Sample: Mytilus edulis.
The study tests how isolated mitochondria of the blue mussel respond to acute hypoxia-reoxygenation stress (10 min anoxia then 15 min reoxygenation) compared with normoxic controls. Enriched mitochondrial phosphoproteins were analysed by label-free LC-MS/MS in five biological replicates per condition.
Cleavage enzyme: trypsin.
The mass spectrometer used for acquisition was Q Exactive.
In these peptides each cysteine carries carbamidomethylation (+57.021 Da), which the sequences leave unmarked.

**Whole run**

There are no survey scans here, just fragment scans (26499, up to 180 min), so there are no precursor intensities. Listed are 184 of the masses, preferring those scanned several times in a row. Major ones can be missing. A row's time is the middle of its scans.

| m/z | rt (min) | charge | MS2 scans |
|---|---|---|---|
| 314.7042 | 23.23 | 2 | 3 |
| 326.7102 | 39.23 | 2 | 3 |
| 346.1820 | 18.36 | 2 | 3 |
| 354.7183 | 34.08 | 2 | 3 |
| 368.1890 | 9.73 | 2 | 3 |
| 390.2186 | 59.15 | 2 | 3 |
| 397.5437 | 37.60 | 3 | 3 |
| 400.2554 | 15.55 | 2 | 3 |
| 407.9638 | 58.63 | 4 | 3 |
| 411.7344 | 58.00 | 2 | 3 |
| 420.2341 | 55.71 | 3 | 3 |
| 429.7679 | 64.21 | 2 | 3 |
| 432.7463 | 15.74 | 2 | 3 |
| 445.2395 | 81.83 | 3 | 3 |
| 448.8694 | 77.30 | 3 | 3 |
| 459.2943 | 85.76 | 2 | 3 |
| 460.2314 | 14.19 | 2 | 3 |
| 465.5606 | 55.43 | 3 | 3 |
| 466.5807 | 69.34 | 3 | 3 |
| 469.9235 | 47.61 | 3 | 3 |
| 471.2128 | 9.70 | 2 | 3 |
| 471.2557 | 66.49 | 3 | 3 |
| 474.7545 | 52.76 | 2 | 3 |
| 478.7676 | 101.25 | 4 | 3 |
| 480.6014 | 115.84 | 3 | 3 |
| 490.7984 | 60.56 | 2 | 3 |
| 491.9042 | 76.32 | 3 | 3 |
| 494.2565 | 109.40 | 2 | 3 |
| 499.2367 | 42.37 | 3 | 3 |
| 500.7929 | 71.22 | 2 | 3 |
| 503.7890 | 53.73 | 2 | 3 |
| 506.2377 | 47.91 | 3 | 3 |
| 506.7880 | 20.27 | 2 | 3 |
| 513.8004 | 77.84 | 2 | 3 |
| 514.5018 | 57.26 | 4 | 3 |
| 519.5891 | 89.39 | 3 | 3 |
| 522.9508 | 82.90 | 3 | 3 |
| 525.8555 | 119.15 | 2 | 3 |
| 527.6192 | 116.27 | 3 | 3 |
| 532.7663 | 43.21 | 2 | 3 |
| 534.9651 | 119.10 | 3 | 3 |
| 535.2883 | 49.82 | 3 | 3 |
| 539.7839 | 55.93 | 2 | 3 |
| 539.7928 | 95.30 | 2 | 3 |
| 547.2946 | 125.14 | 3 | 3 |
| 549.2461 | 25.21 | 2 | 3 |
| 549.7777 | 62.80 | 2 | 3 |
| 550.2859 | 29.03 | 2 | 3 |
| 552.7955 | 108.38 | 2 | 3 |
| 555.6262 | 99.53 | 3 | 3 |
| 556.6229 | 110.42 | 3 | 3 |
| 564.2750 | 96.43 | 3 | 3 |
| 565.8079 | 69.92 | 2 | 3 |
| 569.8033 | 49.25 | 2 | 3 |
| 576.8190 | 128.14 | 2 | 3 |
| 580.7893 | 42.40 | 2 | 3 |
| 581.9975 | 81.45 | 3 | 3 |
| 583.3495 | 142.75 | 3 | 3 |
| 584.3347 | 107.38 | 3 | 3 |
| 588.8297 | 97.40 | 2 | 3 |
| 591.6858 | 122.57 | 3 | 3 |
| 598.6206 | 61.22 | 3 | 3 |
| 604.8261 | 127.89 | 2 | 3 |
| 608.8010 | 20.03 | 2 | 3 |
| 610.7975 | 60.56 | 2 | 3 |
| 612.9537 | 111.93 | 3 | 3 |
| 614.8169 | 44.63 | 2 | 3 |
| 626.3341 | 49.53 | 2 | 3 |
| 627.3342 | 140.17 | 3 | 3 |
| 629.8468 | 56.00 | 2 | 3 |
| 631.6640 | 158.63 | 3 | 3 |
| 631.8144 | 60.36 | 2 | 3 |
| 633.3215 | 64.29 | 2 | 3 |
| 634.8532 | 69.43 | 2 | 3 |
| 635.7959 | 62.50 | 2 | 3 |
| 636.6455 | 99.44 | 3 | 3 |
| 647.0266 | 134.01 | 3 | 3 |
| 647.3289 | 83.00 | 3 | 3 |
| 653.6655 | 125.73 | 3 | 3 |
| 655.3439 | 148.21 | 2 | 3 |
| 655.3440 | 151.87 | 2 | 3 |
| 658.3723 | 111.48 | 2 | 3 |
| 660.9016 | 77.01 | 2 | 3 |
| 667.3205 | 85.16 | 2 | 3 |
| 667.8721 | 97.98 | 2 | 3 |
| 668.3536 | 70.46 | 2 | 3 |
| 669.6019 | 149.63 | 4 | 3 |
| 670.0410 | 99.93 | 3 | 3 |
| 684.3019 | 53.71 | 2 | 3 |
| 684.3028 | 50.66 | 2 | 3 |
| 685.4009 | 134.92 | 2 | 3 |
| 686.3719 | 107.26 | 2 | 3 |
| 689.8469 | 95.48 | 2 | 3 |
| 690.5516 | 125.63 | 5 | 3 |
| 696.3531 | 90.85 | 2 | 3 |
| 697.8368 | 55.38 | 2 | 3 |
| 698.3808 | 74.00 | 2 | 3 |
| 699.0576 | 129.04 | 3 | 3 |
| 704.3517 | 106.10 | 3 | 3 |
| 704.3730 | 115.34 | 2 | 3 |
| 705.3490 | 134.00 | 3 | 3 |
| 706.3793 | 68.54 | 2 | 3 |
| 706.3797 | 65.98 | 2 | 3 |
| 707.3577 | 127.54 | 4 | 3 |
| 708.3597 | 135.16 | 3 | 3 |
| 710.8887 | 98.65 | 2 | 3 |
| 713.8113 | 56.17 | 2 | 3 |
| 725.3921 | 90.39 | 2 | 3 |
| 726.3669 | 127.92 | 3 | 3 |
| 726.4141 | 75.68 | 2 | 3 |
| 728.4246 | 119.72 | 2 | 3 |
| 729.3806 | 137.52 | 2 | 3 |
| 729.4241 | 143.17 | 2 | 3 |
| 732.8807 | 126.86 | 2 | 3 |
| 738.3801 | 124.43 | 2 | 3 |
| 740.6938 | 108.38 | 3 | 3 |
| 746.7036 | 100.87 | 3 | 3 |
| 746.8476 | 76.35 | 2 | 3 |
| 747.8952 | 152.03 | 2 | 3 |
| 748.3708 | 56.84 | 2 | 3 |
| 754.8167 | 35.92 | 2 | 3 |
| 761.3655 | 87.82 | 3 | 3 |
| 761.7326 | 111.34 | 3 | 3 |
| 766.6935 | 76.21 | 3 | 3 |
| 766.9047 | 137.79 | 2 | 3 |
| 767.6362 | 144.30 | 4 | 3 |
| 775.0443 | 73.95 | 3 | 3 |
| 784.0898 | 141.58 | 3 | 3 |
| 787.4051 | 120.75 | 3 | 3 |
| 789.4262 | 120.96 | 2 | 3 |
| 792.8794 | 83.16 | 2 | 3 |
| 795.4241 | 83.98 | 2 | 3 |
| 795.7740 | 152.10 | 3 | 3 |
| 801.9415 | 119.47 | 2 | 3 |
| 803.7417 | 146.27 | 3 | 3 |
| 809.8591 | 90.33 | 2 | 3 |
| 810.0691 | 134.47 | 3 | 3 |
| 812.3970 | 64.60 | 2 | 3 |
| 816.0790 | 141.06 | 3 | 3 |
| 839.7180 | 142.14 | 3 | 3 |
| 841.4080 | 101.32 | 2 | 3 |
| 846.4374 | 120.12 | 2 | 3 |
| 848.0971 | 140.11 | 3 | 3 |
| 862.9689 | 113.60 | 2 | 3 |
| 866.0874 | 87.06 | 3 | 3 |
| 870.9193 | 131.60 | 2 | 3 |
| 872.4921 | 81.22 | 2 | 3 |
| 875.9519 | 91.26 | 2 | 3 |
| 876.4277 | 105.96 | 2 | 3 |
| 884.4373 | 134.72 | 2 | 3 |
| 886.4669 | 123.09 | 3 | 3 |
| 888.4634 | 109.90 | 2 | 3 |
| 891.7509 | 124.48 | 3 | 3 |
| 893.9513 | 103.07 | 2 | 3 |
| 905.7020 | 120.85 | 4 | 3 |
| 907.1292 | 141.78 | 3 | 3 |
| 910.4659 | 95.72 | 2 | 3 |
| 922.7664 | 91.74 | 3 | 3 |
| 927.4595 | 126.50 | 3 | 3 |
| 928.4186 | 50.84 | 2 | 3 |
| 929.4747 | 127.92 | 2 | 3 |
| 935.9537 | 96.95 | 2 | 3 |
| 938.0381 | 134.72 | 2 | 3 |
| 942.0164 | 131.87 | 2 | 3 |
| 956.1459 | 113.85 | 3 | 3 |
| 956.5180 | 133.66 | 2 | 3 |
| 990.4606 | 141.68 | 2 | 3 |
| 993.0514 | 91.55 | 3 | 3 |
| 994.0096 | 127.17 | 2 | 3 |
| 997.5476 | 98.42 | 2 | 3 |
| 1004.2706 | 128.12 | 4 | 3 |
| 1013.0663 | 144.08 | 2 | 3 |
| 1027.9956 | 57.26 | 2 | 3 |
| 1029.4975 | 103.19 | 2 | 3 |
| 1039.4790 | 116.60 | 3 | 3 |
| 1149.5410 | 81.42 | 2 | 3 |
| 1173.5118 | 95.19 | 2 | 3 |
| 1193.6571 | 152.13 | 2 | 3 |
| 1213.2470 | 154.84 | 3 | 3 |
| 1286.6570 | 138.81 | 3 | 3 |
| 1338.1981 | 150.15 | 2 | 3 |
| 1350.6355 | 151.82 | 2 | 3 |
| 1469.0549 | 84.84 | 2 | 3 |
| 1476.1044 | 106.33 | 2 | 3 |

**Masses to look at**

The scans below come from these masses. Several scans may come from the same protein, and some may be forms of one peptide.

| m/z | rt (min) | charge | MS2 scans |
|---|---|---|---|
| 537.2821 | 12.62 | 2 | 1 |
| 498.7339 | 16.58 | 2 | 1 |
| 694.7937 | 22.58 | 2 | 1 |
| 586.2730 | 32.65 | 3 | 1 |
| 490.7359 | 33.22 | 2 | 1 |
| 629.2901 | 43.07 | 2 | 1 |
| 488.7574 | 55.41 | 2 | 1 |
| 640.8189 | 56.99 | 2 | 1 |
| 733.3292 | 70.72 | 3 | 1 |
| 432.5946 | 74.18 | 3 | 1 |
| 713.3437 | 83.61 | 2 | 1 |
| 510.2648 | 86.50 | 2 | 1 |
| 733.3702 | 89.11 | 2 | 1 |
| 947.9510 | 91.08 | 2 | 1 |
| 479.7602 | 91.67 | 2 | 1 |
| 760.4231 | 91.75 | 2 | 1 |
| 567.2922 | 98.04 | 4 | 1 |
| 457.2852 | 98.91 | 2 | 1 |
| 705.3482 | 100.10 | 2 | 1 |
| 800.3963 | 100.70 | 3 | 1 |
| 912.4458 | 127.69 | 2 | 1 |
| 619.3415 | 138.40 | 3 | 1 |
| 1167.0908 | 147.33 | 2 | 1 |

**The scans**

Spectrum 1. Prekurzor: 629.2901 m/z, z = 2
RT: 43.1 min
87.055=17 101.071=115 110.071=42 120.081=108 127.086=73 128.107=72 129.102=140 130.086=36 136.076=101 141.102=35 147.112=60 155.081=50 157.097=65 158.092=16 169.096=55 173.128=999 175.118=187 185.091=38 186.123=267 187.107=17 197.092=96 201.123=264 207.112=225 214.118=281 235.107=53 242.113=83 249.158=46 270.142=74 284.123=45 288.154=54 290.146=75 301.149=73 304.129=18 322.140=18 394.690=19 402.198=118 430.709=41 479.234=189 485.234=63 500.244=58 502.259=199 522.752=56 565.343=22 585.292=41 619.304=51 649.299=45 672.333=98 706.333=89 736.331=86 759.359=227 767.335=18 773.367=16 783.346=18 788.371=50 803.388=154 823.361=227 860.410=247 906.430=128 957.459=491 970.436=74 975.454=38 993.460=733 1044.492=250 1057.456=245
Best candidate: TVSFSSM[+15.9949]PTER
Probability: 99%
Could also be: none
Protein: PLCL2 (MEDL_67251, A0A8S3VPE6)
Peak labels: 175.118 [y1 +R], 502.259 [y4 +PTE], 649.299 [y5 +M[+15.9949]], 736.331 [y6 +S], 823.361 [y7 +S], 970.436 [y8 +F], 1057.456 [y9 +S], 201.123 [b2 +TV], 288.154 [b3 +S], 158.092 [y1-NH3], 485.234 [y4-NH3], 672.333 [y6-CH4SO], 759.359 [y7-CH4SO], 906.430 [y8-CH4SO], 993.460 [y9-CH4SO], 270.142 [b3-H2O], 173.128 [a2], 304.129 [internal SFS-H2O], 322.140 [internal SFS], 120.081 [immonium F]

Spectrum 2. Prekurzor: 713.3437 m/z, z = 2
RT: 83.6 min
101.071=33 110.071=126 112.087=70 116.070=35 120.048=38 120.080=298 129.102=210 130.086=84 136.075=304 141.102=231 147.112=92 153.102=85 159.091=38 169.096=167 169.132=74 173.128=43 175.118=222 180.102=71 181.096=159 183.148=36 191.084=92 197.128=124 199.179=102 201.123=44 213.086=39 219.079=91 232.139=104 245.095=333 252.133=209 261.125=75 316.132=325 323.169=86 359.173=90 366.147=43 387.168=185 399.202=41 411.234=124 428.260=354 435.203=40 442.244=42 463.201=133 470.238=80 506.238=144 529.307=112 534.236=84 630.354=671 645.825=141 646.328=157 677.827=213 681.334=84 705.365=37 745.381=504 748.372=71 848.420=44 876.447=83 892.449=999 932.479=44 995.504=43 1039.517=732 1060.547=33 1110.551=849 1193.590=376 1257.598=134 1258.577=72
Best candidate: APM[+15.9949]AFFDTTPVGR
Probability: 99%
Could also be: none
Protein: ABC-type glutathione-S-conjugate transporter (MEDL_58074, A0A8S3UR05)
Peak labels: 175.118 [y1 +R], 232.139 [y2 +G], 428.260 [y4 +PV], 529.307 [y5 +T], 630.354 [y6 +T], 745.381 [y7 +D], 892.449 [y8 +F], 1039.517 [y9 +F], 1110.551 [y10 +A], 1257.598 [y11 +M[+15.9949]], 677.827 [y12^2 +P], 169.096 [b2 +AP], 316.132 [b3 +M[+15.9949]], 387.168 [b4 +A], 534.236 [b5 +F], 411.234 [y4-NH3], 1193.590 [y11-CH4SO], 645.825 [y12-CH4SO^2], 252.133 [b3-CH4SO], 323.169 [b4-CH4SO], 470.238 [b5-CH4SO], 141.102 [a2], 359.173 [a4], 506.238 [a5], 169.132 [internal PV-CO], 191.084 [internal M[+15.9949]A-CO], 197.128 [internal PV], 219.079 [internal M[+15.9949]A], 245.095 [internal PM[+15.9949]], 366.147 [internal M[+15.9949]AF], 463.201 [internal PM[+15.9949]AF], 112.087 [immonium R-NH3], 120.080 [immonium F], 646.328 [y12-CH4SO^2 iso1]

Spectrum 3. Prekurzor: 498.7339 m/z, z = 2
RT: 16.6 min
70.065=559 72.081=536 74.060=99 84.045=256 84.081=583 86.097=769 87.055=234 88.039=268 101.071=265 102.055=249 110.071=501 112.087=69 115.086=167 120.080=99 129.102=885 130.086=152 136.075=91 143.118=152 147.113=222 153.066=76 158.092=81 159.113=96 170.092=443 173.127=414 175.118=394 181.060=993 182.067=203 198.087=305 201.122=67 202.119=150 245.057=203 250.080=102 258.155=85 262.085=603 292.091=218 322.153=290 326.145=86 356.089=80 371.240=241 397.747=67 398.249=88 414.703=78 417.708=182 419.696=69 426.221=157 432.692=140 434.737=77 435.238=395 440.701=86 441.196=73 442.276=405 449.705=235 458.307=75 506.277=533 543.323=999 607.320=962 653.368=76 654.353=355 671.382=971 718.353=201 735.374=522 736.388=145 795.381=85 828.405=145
Best candidate: NM[+15.9949]QTALM[+15.9949]R
Probability: 99%
Could also be: none
Protein: ABC-type glutathione-S-conjugate transporter (MEDL_58074, A0A8S3UR05)
Peak labels: 175.118 [y1 +R], 322.153 [y2 +M[+15.9949]], 435.238 [y3 +L], 506.277 [y4 +A], 607.320 [y5 +T], 735.374 [y6 +Q], 262.085 [b2 +NM[+15.9949]], 158.092 [y1-NH3], 258.155 [y2-CH4SO], 371.240 [y3-CH4SO], 442.276 [y4-CH4SO], 543.323 [y5-CH4SO], 671.382 [y6-CH4SO], 718.353 [y6-NH3], 198.087 [b2-CH4SO], 245.057 [b2-NH3], 326.145 [b3-CH4SO], 87.055 [a1], 74.060 [immonium T], 84.045 [immonium Q-NH3], 86.097 [immonium L/I], 101.071 [immonium Q], 112.087 [immonium R-NH3]

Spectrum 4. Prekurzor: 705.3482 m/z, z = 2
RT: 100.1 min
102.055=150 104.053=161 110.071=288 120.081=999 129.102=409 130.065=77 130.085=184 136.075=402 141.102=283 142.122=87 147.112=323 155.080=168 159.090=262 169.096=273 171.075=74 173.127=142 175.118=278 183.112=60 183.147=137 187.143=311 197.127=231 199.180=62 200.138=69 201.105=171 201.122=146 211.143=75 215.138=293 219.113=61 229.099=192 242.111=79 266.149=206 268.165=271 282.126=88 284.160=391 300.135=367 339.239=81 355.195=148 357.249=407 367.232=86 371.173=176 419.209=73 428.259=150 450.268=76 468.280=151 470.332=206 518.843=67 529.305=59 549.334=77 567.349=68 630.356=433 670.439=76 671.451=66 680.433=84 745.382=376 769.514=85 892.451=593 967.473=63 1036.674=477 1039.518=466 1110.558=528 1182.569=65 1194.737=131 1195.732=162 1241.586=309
Compared with scan 2, the neutral mass is about 15.99 Da lighter. Shared peaks include that scan's y1, y4, y5, y6, y7, y8, y9 and y10. Shifted by that mass: scan 2's b3 to 300.135, b4 to 371.173, y11 to 1241.586.
Best candidate: APMAFFDTTPVGR
Probability: 99%
Could also be: none
Protein: ABC-type glutathione-S-conjugate transporter (MEDL_58074, A0A8S3UR05)
Peak labels: 175.118 [y1 +R], 428.259 [y4 +PVG], 529.305 [y5 +T], 630.356 [y6 +T], 745.382 [y7 +D], 892.451 [y8 +F], 1039.518 [y9 +F], 1110.558 [y10 +A], 1241.586 [y11 +M], 169.096 [b2 +AP], 300.135 [b3 +M], 371.173 [b4 +A], 282.126 [b3-H2O], 141.102 [a2], 197.127 [internal PV], 201.105 [internal PM-CO], 219.113 [internal AF], 229.099 [internal PM], 355.195 [internal TPVG], 104.053 [immonium M], 120.081 [immonium F]

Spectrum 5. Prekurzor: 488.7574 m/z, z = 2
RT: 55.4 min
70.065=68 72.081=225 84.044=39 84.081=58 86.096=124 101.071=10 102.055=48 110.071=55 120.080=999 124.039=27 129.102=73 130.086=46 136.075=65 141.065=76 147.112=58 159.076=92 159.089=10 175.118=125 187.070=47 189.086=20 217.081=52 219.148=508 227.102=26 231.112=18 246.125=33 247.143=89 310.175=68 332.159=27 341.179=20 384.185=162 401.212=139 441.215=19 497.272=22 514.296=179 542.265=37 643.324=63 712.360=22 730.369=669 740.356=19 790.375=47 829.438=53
Best candidate: FVSELPER
Probability: 99%
Could also be: none
Protein: ABC-type glutathione-S-conjugate transporter (MEDL_58074, A0A8S3UR05)
Peak labels: 175.118 [y1 +R], 401.212 [y3 +PE], 514.296 [y4 +L], 730.369 [y6 +SE], 829.438 [y7 +V], 247.143 [b2 +FV], 384.185 [y3-NH3], 497.272 [y4-NH3], 712.360 [y6-H2O], 219.148 [a2], 189.086 [internal SE-CO], 217.081 [internal SE], 227.102 [internal PE], 70.065 [immonium P], 72.081 [immonium V], 84.044 [immonium E-H2O], 86.096 [immonium L/I], 102.055 [immonium E], 120.080 [immonium F]

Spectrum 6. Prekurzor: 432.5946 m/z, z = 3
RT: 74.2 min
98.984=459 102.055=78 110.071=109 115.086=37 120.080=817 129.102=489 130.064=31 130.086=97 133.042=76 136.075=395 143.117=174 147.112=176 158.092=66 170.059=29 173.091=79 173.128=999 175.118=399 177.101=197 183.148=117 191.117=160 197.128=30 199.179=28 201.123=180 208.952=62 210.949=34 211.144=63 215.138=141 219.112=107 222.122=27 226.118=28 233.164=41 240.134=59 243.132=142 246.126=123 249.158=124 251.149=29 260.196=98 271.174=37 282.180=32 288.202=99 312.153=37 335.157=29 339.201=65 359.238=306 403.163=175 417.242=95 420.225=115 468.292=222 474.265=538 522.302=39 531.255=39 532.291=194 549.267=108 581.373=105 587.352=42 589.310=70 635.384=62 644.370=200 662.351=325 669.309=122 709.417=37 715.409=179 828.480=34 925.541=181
Best candidate: LEKPLAGIDALR
Probability: 99%
Could also be: none
Protein: Exocyst complex component Sec8 (MEDL_37198, A0A8S3STY9)
Peak labels: 175.118 [y1 +R], 288.202 [y2 +L], 359.238 [y3 +A], 474.265 [y4 +D], 587.352 [y5 +I], 644.370 [y6 +G], 715.409 [y7 +A], 828.480 [y8 +L], 925.541 [y9 +P], 243.132 [b2 +LE], 709.417 [b7], 158.092 [y1-NH3], 271.174 [y2-NH3], 282.180 [b5-H2O^2], 215.138 [a2], 339.201 [internal PLAG], 102.055 [immonium E]

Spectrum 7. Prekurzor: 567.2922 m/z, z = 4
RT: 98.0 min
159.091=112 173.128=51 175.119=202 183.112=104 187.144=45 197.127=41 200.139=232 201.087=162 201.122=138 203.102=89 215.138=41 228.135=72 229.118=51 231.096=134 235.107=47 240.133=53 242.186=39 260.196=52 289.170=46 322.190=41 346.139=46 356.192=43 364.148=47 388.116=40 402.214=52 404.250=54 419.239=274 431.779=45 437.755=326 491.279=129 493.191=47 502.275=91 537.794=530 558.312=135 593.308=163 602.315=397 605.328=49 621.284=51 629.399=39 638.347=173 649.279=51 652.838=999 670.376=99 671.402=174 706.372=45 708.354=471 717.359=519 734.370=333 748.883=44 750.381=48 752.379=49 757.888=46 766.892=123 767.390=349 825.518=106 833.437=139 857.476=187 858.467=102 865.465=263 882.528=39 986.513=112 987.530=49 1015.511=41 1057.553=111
Best candidate: LKEYAEVETEAEWIRPFR
Probability: 99%
Could also be: none
Protein: ABC-type glutathione-S-conjugate transporter (MEDL_58074, A0A8S3UR05)
Peak labels: 175.119 [y1 +R], 322.190 [y2 +F], 419.239 [y3 +P], 437.755 [y6^2 +WIR], 502.275 [y7^2 +E], 537.794 [y8^2 +A], 602.315 [y9^2 +E], 652.838 [y10^2 +T], 717.359 [y11^2 +E], 766.892 [y12^2 +V], 242.186 [b2 +LK], 605.328 [b5 +EYA], 734.370 [b6 +E], 833.437 [b7 +V], 402.214 [y3-NH3], 558.312 [y4-NH3], 671.402 [y5-NH3], 857.476 [y6-NH3], 986.513 [y7-NH3], 1057.553 [y8-NH3], 593.308 [y9-H2O^2], 708.354 [y11-H2O^2], 757.888 [y12-H2O^2], 706.372 [a6], 201.087 [internal AE], 201.122 [internal EV-CO], 203.102 [internal ET-CO], 229.118 [internal EV], 231.096 [internal ET], 235.107 [internal YA], 346.139 [internal EYA-H2O], 364.148 [internal EYA], 493.191 [internal EYAE], 159.091 [immonium W]

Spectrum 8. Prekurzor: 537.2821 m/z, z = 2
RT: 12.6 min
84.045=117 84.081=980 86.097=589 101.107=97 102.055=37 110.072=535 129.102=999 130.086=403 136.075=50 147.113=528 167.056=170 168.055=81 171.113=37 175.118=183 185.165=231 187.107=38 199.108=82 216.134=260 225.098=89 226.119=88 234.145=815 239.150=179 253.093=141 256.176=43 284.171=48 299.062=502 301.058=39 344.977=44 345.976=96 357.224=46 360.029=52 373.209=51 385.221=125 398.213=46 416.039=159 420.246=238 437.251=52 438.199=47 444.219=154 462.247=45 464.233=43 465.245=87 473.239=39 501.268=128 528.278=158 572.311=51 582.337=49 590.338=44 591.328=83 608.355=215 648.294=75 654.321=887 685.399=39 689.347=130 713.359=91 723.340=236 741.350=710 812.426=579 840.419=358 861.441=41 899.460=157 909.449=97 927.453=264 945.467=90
Best candidate: VREPGDSVSK
Probability: 99%
Could also be: none
Protein: Coatomer subunit gamma (MEDL_9905, A0A8S3QIL6)
Peak labels: 147.113 [y1 +K], 234.145 [y2 +S], 420.246 [y4 +SV], 689.347 [y7 +PGD], 256.176 [b2 +VR], 385.221 [b3 +E], 654.321 [b6 +PGD], 741.350 [b7 +S], 840.419 [b8 +V], 927.453 [b9 +S], 464.233 [b9^2], 129.102 [y1-H2O], 130.086 [y1-NH3], 216.134 [y2-H2O], 239.150 [b2-NH3], 465.245 [b4-NH3], 723.340 [b7-H2O], 909.449 [b9-H2O], 357.224 [a3], 713.359 [a7], 812.426 [a8], 899.460 [a9], 528.278 [precursor-H2O^2], 187.107 [internal SV], 84.045 [immonium E-H2O], 84.081 [immonium K-NH3], 101.107 [immonium K], 102.055 [immonium E]

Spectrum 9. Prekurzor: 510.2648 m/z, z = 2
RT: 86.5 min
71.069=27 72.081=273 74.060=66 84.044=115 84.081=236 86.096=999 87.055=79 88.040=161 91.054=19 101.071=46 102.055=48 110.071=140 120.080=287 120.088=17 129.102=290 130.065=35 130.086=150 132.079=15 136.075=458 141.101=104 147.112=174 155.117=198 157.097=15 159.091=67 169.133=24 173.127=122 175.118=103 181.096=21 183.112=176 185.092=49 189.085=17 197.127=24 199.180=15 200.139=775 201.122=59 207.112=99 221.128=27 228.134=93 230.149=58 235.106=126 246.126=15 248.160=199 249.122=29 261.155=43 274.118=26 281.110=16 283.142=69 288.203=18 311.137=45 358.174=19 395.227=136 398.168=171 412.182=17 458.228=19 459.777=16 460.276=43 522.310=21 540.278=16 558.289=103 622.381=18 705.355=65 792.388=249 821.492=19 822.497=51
Best candidate: NISFYFTK
Probability: 99%
Could also be: none
Protein: ABC-type glutathione-S-conjugate transporter (MEDL_58074, A0A8S3UR05)
Peak labels: 147.112 [y1 +K], 248.160 [y2 +T], 395.227 [y3 +F], 558.289 [y4 +Y], 705.355 [y5 +F], 792.388 [y6 +S], 228.134 [b2 +NI], 129.102 [y1-H2O], 130.086 [y1-NH3], 230.149 [y2-H2O], 540.278 [y4-H2O], 87.055 [a1], 200.139 [a2], 173.127 [internal IS-CO], 183.112 [internal IS-H2O], 201.122 [internal IS], 207.112 [internal SF-CO], 221.128 [internal FT-CO], 235.106 [internal SF], 249.122 [internal FT], 283.142 [internal FY-CO], 311.137 [internal FY], 398.168 [internal SFY], 412.182 [internal YFT], 74.060 [immonium T], 84.081 [immonium K-NH3], 86.096 [immonium L/I], 120.080 [immonium F], 136.075 [immonium Y]

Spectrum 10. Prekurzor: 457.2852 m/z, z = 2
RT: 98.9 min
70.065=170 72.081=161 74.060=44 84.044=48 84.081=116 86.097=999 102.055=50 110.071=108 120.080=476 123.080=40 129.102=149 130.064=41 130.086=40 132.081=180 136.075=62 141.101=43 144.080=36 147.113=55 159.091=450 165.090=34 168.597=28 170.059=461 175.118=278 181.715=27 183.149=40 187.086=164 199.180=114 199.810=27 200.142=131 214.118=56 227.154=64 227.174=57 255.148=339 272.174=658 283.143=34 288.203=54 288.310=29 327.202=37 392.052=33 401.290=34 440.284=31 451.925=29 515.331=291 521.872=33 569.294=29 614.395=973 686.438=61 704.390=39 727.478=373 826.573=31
Best candidate: WLVNLLR
Probability: 99%
Could also be: none
Protein: DNA 3'-5' helicase (MEDL_37196, A0A8S3SSU3)
Peak labels: 175.118 [y1 +R], 288.203 [y2 +L], 401.290 [y3 +L], 515.331 [y4 +N], 614.395 [y5 +V], 727.478 [y6 +L], 272.174 [a2], 199.180 [internal LL-CO], 214.118 [internal VN], 227.174 [internal LL], 327.202 [internal LVN], 440.284 [internal LVNL], 72.081 [immonium V], 86.097 [immonium L/I], 159.091 [immonium W]

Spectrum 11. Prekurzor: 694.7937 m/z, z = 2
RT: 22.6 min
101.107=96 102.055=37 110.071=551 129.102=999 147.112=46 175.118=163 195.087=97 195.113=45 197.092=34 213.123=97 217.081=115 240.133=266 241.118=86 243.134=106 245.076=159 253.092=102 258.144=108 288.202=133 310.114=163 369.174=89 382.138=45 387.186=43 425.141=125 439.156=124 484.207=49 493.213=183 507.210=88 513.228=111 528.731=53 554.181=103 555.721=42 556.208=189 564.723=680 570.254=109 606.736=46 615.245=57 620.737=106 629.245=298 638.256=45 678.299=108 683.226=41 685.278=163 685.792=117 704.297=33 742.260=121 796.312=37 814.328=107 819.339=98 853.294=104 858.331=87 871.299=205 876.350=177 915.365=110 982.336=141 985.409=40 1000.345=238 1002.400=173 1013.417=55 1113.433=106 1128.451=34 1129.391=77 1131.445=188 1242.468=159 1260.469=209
Best candidate: no reliable match

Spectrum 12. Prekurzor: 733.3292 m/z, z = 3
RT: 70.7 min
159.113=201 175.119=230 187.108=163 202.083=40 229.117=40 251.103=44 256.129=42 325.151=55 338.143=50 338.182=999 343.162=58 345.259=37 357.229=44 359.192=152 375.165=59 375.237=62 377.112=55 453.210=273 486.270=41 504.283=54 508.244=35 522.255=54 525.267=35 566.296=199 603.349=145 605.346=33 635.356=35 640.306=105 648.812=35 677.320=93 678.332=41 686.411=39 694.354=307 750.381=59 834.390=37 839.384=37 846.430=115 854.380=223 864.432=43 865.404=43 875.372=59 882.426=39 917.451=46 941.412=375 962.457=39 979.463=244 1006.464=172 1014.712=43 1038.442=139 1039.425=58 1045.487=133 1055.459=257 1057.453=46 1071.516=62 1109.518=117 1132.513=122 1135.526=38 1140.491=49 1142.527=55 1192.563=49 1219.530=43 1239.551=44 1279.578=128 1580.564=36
Best candidate: no reliable match
A peptide near this m/z would explain some peaks: KFVEVM[+15.9949]NDYNSCQIDYR, 3+, precursor 733.00. Ions: 175.119 [y1], 338.182 [y2], 375.237 [b3], 453.210 [y3], 504.283 [b4], 566.296 [y4], 603.349 [b5], 694.354 [y5], 750.381 [b6], 854.380 [y6], 864.432 [b7], 941.412 [y7], 1055.459 [y8]

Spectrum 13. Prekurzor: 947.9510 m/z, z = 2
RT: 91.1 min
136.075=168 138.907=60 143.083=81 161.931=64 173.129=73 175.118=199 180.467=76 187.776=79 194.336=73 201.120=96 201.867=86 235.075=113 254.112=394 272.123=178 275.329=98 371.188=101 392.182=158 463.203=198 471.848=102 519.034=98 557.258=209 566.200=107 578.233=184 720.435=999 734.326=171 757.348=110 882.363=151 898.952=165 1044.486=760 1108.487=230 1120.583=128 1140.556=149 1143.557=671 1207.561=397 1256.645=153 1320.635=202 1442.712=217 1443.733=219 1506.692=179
Best candidate: TSTVGEIVNLM[+15.9949]GVDCQR
Probability: 99%
Could also be: none
Protein: ABC-type glutathione-S-conjugate transporter (MEDL_58074, A0A8S3UR05)
Peak labels: 175.118 [y1 +R], 463.203 [y3 +CQ], 578.233 [y4 +D], 734.326 [y6 +GV], 1108.487 [y9 +NLM[+15.9949]], 1207.561 [y10 +V], 1320.635 [y11 +I], 1506.692 [y13 +GE], 1044.486 [y9-CH4SO], 1256.645 [y11-CH4SO], 272.123 [b3-H2O], 371.188 [b4-H2O], 557.258 [b6-H2O], 1143.557 [b11-H2O]

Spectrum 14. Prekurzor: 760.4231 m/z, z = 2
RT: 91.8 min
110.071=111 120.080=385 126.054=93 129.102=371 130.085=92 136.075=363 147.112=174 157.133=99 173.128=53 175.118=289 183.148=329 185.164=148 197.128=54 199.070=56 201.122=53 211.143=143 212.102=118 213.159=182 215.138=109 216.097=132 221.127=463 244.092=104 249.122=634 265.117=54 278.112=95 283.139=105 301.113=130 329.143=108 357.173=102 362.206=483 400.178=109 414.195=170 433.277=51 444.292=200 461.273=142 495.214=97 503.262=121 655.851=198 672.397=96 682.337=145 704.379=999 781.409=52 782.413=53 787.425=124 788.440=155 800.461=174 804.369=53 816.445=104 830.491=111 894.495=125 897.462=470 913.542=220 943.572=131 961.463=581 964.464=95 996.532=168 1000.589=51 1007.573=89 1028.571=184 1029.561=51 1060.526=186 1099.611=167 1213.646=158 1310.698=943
Best candidate: IANDVIIVTSSLM[+15.9949]K
Probability: 90%
Could also be: none
Protein: Coatomer subunit gamma (MEDL_9905, A0A8S3QIL6)
Peak labels: 147.112 [y1 +K], 682.337 [y6], 781.409 [y7 +V], 894.495 [y8 +I], 1007.573 [y9 +I], 414.195 [b4], 129.102 [y1-H2O], 130.085 [y1-NH3], 830.491 [y8-CH4SO], 943.572 [y9-CH4SO], 157.133 [a2]

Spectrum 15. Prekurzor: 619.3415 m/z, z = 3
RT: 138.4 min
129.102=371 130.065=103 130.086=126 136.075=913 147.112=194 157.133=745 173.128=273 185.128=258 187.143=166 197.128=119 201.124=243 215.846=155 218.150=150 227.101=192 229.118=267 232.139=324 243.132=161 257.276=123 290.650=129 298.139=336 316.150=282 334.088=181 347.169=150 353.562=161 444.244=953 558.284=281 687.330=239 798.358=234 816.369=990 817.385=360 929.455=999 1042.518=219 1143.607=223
Best candidate: AIVESVITIIEENPEAK as its M+1 isotope
Probability: 99%
Could also be: none
Protein: Coatomer subunit gamma (MEDL_9905, A0A8S3QIL6)
Peak labels: 147.112 [y1 +K], 218.150 [y2 +A], 444.244 [y4 +PE], 558.284 [y5 +N], 687.330 [y6 +E], 816.369 [y7 +E], 929.455 [y8 +I], 185.128 [b2 +AI], 129.102 [y1-H2O], 130.086 [y1-NH3], 201.124 [y2-NH3], 798.358 [y7-H2O], 157.133 [a2], 227.101 [internal PE], 229.118 [internal VE], 243.132 [internal IE], 298.139 [internal PEA], 316.150 [internal VES]

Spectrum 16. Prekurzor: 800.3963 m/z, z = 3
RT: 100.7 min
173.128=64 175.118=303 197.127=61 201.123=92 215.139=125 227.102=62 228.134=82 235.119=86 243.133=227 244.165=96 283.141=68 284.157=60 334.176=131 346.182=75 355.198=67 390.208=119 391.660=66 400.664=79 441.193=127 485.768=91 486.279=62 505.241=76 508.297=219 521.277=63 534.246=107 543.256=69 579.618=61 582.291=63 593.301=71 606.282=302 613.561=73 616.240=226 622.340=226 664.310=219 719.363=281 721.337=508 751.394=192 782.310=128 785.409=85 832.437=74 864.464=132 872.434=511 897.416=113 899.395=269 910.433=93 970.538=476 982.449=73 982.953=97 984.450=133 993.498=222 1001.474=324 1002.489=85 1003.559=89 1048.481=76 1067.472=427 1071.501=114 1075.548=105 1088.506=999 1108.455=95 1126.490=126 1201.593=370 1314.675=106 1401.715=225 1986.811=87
Best candidate: HPSVVSSCNLELENLITDTNR as its M+1 isotope
Probability: 85%
Could also be: none
Protein: Coatomer subunit gamma (MEDL_9905, A0A8S3QIL6)
Peak labels: 175.118 [y1 +R], 390.208 [y3 +TN], 505.241 [y4 +D], 606.282 [y5 +T], 719.363 [y6 +I], 832.437 [y7 +L], 1075.548 [y9 +EN], 235.119 [b2 +HP]

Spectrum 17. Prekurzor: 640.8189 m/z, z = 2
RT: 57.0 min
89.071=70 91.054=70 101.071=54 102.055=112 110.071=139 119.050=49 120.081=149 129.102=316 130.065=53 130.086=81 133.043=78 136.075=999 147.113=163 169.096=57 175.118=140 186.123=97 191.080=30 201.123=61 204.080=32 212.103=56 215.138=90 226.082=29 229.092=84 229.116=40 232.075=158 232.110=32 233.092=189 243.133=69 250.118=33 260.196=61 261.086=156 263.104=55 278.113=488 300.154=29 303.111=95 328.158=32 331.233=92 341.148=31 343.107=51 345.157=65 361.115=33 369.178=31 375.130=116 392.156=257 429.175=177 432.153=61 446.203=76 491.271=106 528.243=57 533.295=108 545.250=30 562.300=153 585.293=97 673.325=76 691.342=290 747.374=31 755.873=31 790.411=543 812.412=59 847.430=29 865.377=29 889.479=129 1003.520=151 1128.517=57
Best candidate: YNNVVEACALK
Probability: 99%
Could also be: none
Protein: ABC-type glutathione-S-conjugate transporter (MEDL_58074, A0A8S3UR05)
Peak labels: 147.113 [y1 +K], 260.196 [y2 +L], 331.233 [y3 +A], 562.300 [y5 +AC], 691.342 [y6 +E], 790.411 [y7 +V], 889.479 [y8 +V], 1003.520 [y9 +N], 278.113 [b2 +YN], 392.156 [b3 +N], 129.102 [y1-H2O], 130.086 [y1-NH3], 261.086 [b2-NH3], 375.130 [b3-NH3], 250.118 [a2], 201.123 [internal VE-CO], 204.080 [internal AC-CO], 229.092 [internal NN], 229.116 [internal VE], 232.075 [internal AC], 300.154 [internal VEA], 303.111 [internal ACA], 328.158 [internal NNV], 343.107 [internal EAC-H2O], 345.157 [internal CAL], 361.115 [internal EAC], 432.153 [internal EACA], 102.055 [immonium E], 133.043 [immonium C(cam)], 136.075 [immonium Y]

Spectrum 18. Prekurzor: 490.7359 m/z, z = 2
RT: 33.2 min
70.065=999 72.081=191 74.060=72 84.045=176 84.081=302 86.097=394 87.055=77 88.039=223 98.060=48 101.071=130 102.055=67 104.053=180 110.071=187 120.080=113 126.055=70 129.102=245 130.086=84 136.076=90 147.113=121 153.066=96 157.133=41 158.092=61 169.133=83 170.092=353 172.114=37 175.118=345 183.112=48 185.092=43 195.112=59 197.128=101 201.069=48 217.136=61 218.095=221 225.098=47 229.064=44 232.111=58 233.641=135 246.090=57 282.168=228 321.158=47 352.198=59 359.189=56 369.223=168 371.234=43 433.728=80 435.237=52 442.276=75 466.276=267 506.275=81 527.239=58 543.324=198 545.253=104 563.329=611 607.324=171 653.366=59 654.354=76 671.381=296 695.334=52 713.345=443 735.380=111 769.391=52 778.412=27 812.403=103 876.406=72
Compared with scan 3, this peptide measures about 16.00 Da lighter. Shared peaks include that scan's y1, y3, y4, y5 and y6. Moved by the same mass: scan 3's b2 to 246.090.
Best candidate: NMQTALM[+15.9949]R
Probability: 99%
Could also be: none
Protein: ABC-type glutathione-S-conjugate transporter (MEDL_58074, A0A8S3UR05)
Peak labels: 175.118 [y1 +R], 435.237 [y3 +LM[+15.9949]], 506.275 [y4 +A], 607.324 [y5 +T], 735.380 [y6 +Q], 246.090 [b2 +NM], 158.092 [y1-NH3], 442.276 [y4-CH4SO], 543.324 [y5-CH4SO], 671.381 [y6-CH4SO], 359.189 [y6-H2O^2], 229.064 [b2-NH3], 87.055 [a1], 218.095 [a2], 74.060 [immonium T], 84.045 [immonium Q-NH3], 86.097 [immonium L/I], 101.071 [immonium Q], 104.053 [immonium M]

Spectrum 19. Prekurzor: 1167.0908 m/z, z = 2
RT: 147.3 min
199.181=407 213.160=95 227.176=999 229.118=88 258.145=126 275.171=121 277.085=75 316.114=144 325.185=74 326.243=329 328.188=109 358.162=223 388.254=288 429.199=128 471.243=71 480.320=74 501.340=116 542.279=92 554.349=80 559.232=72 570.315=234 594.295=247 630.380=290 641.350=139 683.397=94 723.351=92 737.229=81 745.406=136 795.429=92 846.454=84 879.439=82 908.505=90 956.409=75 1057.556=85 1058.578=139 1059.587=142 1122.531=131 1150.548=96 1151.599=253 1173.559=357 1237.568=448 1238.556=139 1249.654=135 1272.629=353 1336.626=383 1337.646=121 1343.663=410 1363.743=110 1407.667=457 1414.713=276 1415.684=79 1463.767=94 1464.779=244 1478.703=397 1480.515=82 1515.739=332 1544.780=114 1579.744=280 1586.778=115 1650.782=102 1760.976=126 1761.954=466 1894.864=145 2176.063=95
Best candidate: ILVLDEATAAVDM[+15.9949]ETDELIQK
Probability: 99%
Could also be: none
Protein: ABC-type glutathione-S-conjugate transporter (MEDL_58074, A0A8S3UR05)
Peak labels: 275.171 [y2 +QK], 388.254 [y3 +I], 501.340 [y4 +L], 630.380 [y5 +E], 745.406 [y6 +D], 846.454 [y7 +T], 1122.531 [y9 +M[+15.9949]E], 1237.568 [y10 +D], 1336.626 [y11 +V], 1407.667 [y12 +A], 1478.703 [y13 +A], 1579.744 [y14 +T], 1650.782 [y15 +A], 1894.864 [y17 +DE], 227.176 [b2 +IL], 326.243 [b3 +V], 554.349 [b5 +LD], 683.397 [b6 +E], 258.145 [y2-NH3], 1173.559 [y10-CH4SO], 1272.629 [y11-CH4SO], 1343.663 [y12-CH4SO], 1515.739 [y14-CH4SO], 1586.778 [y15-CH4SO], 908.505 [b9-H2O], 199.181 [a2], 213.160 [internal LV], 229.118 [internal LD], 277.085 [internal M[+15.9949]E], 316.114 [internal DEA], 328.188 [internal VLD], 358.162 [internal LDE], 429.199 [internal LDEA], 471.243 [internal DELI]

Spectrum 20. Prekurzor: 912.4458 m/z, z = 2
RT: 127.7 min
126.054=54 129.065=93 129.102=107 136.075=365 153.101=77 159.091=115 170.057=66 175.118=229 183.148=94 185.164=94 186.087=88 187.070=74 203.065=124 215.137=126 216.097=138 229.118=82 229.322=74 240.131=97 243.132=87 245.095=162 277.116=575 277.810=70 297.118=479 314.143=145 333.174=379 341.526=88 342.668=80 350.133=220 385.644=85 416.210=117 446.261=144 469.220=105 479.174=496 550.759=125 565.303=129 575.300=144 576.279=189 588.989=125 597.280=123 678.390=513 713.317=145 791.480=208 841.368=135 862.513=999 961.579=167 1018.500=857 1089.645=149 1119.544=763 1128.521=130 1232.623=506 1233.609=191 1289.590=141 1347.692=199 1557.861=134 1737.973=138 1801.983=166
Best candidate: SDFEILTGGDLTEIGEK
Probability: 99%
Could also be: none
Protein: ABC-type glutathione-S-conjugate transporter (MEDL_58074, A0A8S3UR05)
Peak labels: 333.174 [y3 +GEK], 446.261 [y4 +I], 575.300 [y5 +E], 1018.500 [y10], 1119.544 [y11 +T], 1232.623 [y12 +L], 203.065 [b2 +SD], 350.133 [b3 +F], 479.174 [b4 +E], 129.102 [y1-H2O], 216.097 [internal TGG]

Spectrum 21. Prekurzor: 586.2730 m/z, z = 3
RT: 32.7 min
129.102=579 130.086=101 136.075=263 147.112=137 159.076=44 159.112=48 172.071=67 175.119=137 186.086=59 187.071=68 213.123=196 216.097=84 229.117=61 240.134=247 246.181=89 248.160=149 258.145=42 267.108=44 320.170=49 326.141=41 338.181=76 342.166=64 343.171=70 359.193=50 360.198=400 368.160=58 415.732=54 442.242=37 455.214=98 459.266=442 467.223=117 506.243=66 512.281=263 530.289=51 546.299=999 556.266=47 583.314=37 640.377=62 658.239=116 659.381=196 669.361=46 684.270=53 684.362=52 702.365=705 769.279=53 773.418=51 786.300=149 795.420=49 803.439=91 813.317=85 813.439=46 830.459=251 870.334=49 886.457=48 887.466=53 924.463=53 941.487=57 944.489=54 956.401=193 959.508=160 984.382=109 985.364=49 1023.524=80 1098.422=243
Best candidate: LSHECGEGGGNLSVGQR
Probability: 99%
Could also be: none
Protein: ABC-type glutathione-S-conjugate transporter (MEDL_58074, A0A8S3UR05)
Peak labels: 175.119 [y1 +R], 360.198 [y3 +GQ], 459.266 [y4 +V], 546.299 [y5 +S], 659.381 [y6 +L], 773.418 [y7 +N], 887.466 [y9 +GG], 944.489 [y10 +G], 338.181 [b3 +LSH], 467.223 [b4 +E], 684.270 [b6 +CG], 813.317 [b7 +E], 870.334 [b8 +G], 984.382 [b10 +GG], 1098.422 [b11 +N], 343.171 [y3-NH3], 442.242 [y4-NH3], 320.170 [b3-H2O], 159.076 [internal GE-CO], 172.071 [internal GN], 186.086 [internal GQ], 187.071 [internal GE], 267.108 [internal HE]

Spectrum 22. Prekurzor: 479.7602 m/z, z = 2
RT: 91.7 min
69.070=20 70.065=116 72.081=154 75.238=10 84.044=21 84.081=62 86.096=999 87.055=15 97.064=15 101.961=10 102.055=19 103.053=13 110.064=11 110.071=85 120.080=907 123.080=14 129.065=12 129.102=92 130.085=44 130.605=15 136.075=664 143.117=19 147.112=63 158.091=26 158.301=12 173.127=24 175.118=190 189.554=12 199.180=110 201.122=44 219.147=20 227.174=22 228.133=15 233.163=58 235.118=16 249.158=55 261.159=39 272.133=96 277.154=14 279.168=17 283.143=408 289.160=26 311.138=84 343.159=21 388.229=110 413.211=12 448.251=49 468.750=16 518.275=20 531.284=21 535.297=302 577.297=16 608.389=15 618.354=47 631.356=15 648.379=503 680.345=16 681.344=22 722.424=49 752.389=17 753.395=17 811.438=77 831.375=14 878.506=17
Best candidate: FYLFVNR
Probability: 99%
Could also be: none
Protein: Transmembrane protein 186 (MEDL_3228, A0A8S3PZ74)
Peak labels: 175.118 [y1 +R], 289.160 [y2 +N], 388.229 [y3 +V], 535.297 [y4 +F], 648.379 [y5 +L], 811.438 [y6 +Y], 311.138 [b2 +FY], 158.091 [y1-NH3], 272.133 [y2-NH3], 518.275 [y4-NH3], 631.356 [y5-NH3], 283.143 [a2], 233.163 [internal LF-CO], 249.158 [internal YL-CO], 261.159 [internal LF], 277.154 [internal YL], 72.081 [immonium V], 86.096 [immonium L/I], 87.055 [immonium N], 120.080 [immonium F], 136.075 [immonium Y]

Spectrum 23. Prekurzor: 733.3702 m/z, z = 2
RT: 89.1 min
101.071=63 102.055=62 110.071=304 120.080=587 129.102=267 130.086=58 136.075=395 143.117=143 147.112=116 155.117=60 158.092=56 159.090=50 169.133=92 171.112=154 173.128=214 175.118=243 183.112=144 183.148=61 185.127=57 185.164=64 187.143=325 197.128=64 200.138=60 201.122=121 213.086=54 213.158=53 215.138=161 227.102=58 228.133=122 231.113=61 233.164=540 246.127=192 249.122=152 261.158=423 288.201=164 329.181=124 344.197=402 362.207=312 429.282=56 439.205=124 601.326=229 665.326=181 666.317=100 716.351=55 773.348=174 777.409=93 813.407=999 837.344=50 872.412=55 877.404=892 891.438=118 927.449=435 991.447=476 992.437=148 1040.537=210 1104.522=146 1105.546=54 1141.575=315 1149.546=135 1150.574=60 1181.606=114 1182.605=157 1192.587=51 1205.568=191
Best candidate: IFTLNPDM[+15.9949]TEIR
Probability: 99%
Could also be: none
Protein: PLCL2 (MEDL_67251, A0A8S3VPE6)
Peak labels: 175.118 [y1 +R], 288.201 [y2 +I], 665.326 [y5 +M[+15.9949]TE], 877.404 [y7 +PD], 439.205 [y7^2], 991.447 [y8 +N], 1104.522 [y9 +L], 1205.568 [y10 +T], 261.158 [b2 +IF], 362.207 [b3 +T], 158.092 [y1-NH3], 601.326 [y5-CH4SO], 716.351 [y6-CH4SO], 813.407 [y7-CH4SO], 927.449 [y8-CH4SO], 1040.537 [y9-CH4SO], 1141.575 [y10-CH4SO], 344.197 [b3-H2O], 233.164 [a2], 329.181 [internal TLN], 102.055 [immonium E], 120.080 [immonium F]

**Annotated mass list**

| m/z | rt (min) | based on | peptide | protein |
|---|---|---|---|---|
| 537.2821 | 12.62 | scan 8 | VREPGDSVSK | Coatomer subunit gamma (A0A8S3QIL6) |
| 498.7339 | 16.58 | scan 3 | NM[+15.9949]QTALM[+15.9949]R | ABC-type glutathione-S-conjugate transporter (A0A8S3UR05) |
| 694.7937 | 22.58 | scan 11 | no label | - |
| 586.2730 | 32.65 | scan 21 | LSHECGEGGGNLSVGQR | ABC-type glutathione-S-conjugate transporter (A0A8S3UR05) |
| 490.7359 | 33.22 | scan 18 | NMQTALM[+15.9949]R | ABC-type glutathione-S-conjugate transporter (A0A8S3UR05) |
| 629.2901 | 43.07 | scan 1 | TVSFSSM[+15.9949]PTER | PLCL2 (A0A8S3VPE6) |
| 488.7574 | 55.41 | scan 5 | FVSELPER | ABC-type glutathione-S-conjugate transporter (A0A8S3UR05) |
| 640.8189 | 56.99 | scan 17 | YNNVVEACALK | ABC-type glutathione-S-conjugate transporter (A0A8S3UR05) |
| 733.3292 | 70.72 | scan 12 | no label | - |
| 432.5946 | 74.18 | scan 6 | LEKPLAGIDALR | Exocyst complex component Sec8 (A0A8S3STY9) |
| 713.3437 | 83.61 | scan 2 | APM[+15.9949]AFFDTTPVGR | ABC-type glutathione-S-conjugate transporter (A0A8S3UR05) |
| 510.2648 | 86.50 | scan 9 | NISFYFTK | ABC-type glutathione-S-conjugate transporter (A0A8S3UR05) |
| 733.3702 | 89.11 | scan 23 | IFTLNPDM[+15.9949]TEIR | PLCL2 (A0A8S3VPE6) |
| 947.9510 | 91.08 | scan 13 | TSTVGEIVNLM[+15.9949]GVDCQR | ABC-type glutathione-S-conjugate transporter (A0A8S3UR05) |
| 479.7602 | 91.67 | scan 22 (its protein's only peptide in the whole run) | FYLFVNR | Transmembrane protein 186 (A0A8S3PZ74) (rests on one peptide) |
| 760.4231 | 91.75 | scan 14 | IANDVIIVTSSLM[+15.9949]K | Coatomer subunit gamma (A0A8S3QIL6) |
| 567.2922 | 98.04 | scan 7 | LKEYAEVETEAEWIRPFR | ABC-type glutathione-S-conjugate transporter (A0A8S3UR05) |
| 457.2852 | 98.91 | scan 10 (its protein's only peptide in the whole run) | WLVNLLR | DNA 3'-5' helicase (A0A8S3SSU3) (rests on one peptide) |
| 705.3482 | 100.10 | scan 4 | APMAFFDTTPVGR | ABC-type glutathione-S-conjugate transporter (A0A8S3UR05) |
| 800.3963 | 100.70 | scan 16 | HPSVVSSCNLELENLITDTNR as its M+1 isotope | Coatomer subunit gamma (A0A8S3QIL6) |
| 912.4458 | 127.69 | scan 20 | SDFEILTGGDLTEIGEK | ABC-type glutathione-S-conjugate transporter (A0A8S3UR05) |
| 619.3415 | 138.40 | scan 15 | AIVESVITIIEENPEAK as its M+1 isotope | Coatomer subunit gamma (A0A8S3QIL6) |
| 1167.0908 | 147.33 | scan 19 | ILVLDEATAAVDM[+15.9949]ETDELIQK | ABC-type glutathione-S-conjugate transporter (A0A8S3UR05) |

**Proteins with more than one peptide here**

- Scans 1 and 23: 2 peptides of PLCL2 (MEDL_67251, A0A8S3VPE6). These scans cover residues 69-79 and 110-121 of its 215 residues.
- Scans 2, 3, 4, 5, 7, 9, 13, 17, 18, 19, 20 and 21: 10 peptides of ABC-type glutathione-S-conjugate transporter (MEDL_58074, A0A8S3UR05). These scans cover residues 339-355, 411-418, 697-724, 1040-1052, 1152-1159, 1229-1246, 1572-1596 and 1611-1631 of its 1942 residues.
- Scans 8, 14, 15 and 16: 4 peptides of Coatomer subunit gamma (MEDL_9905, A0A8S3QIL6). These scans cover residues 98-111, 318-338, 416-432 and 591-600 of its 874 residues.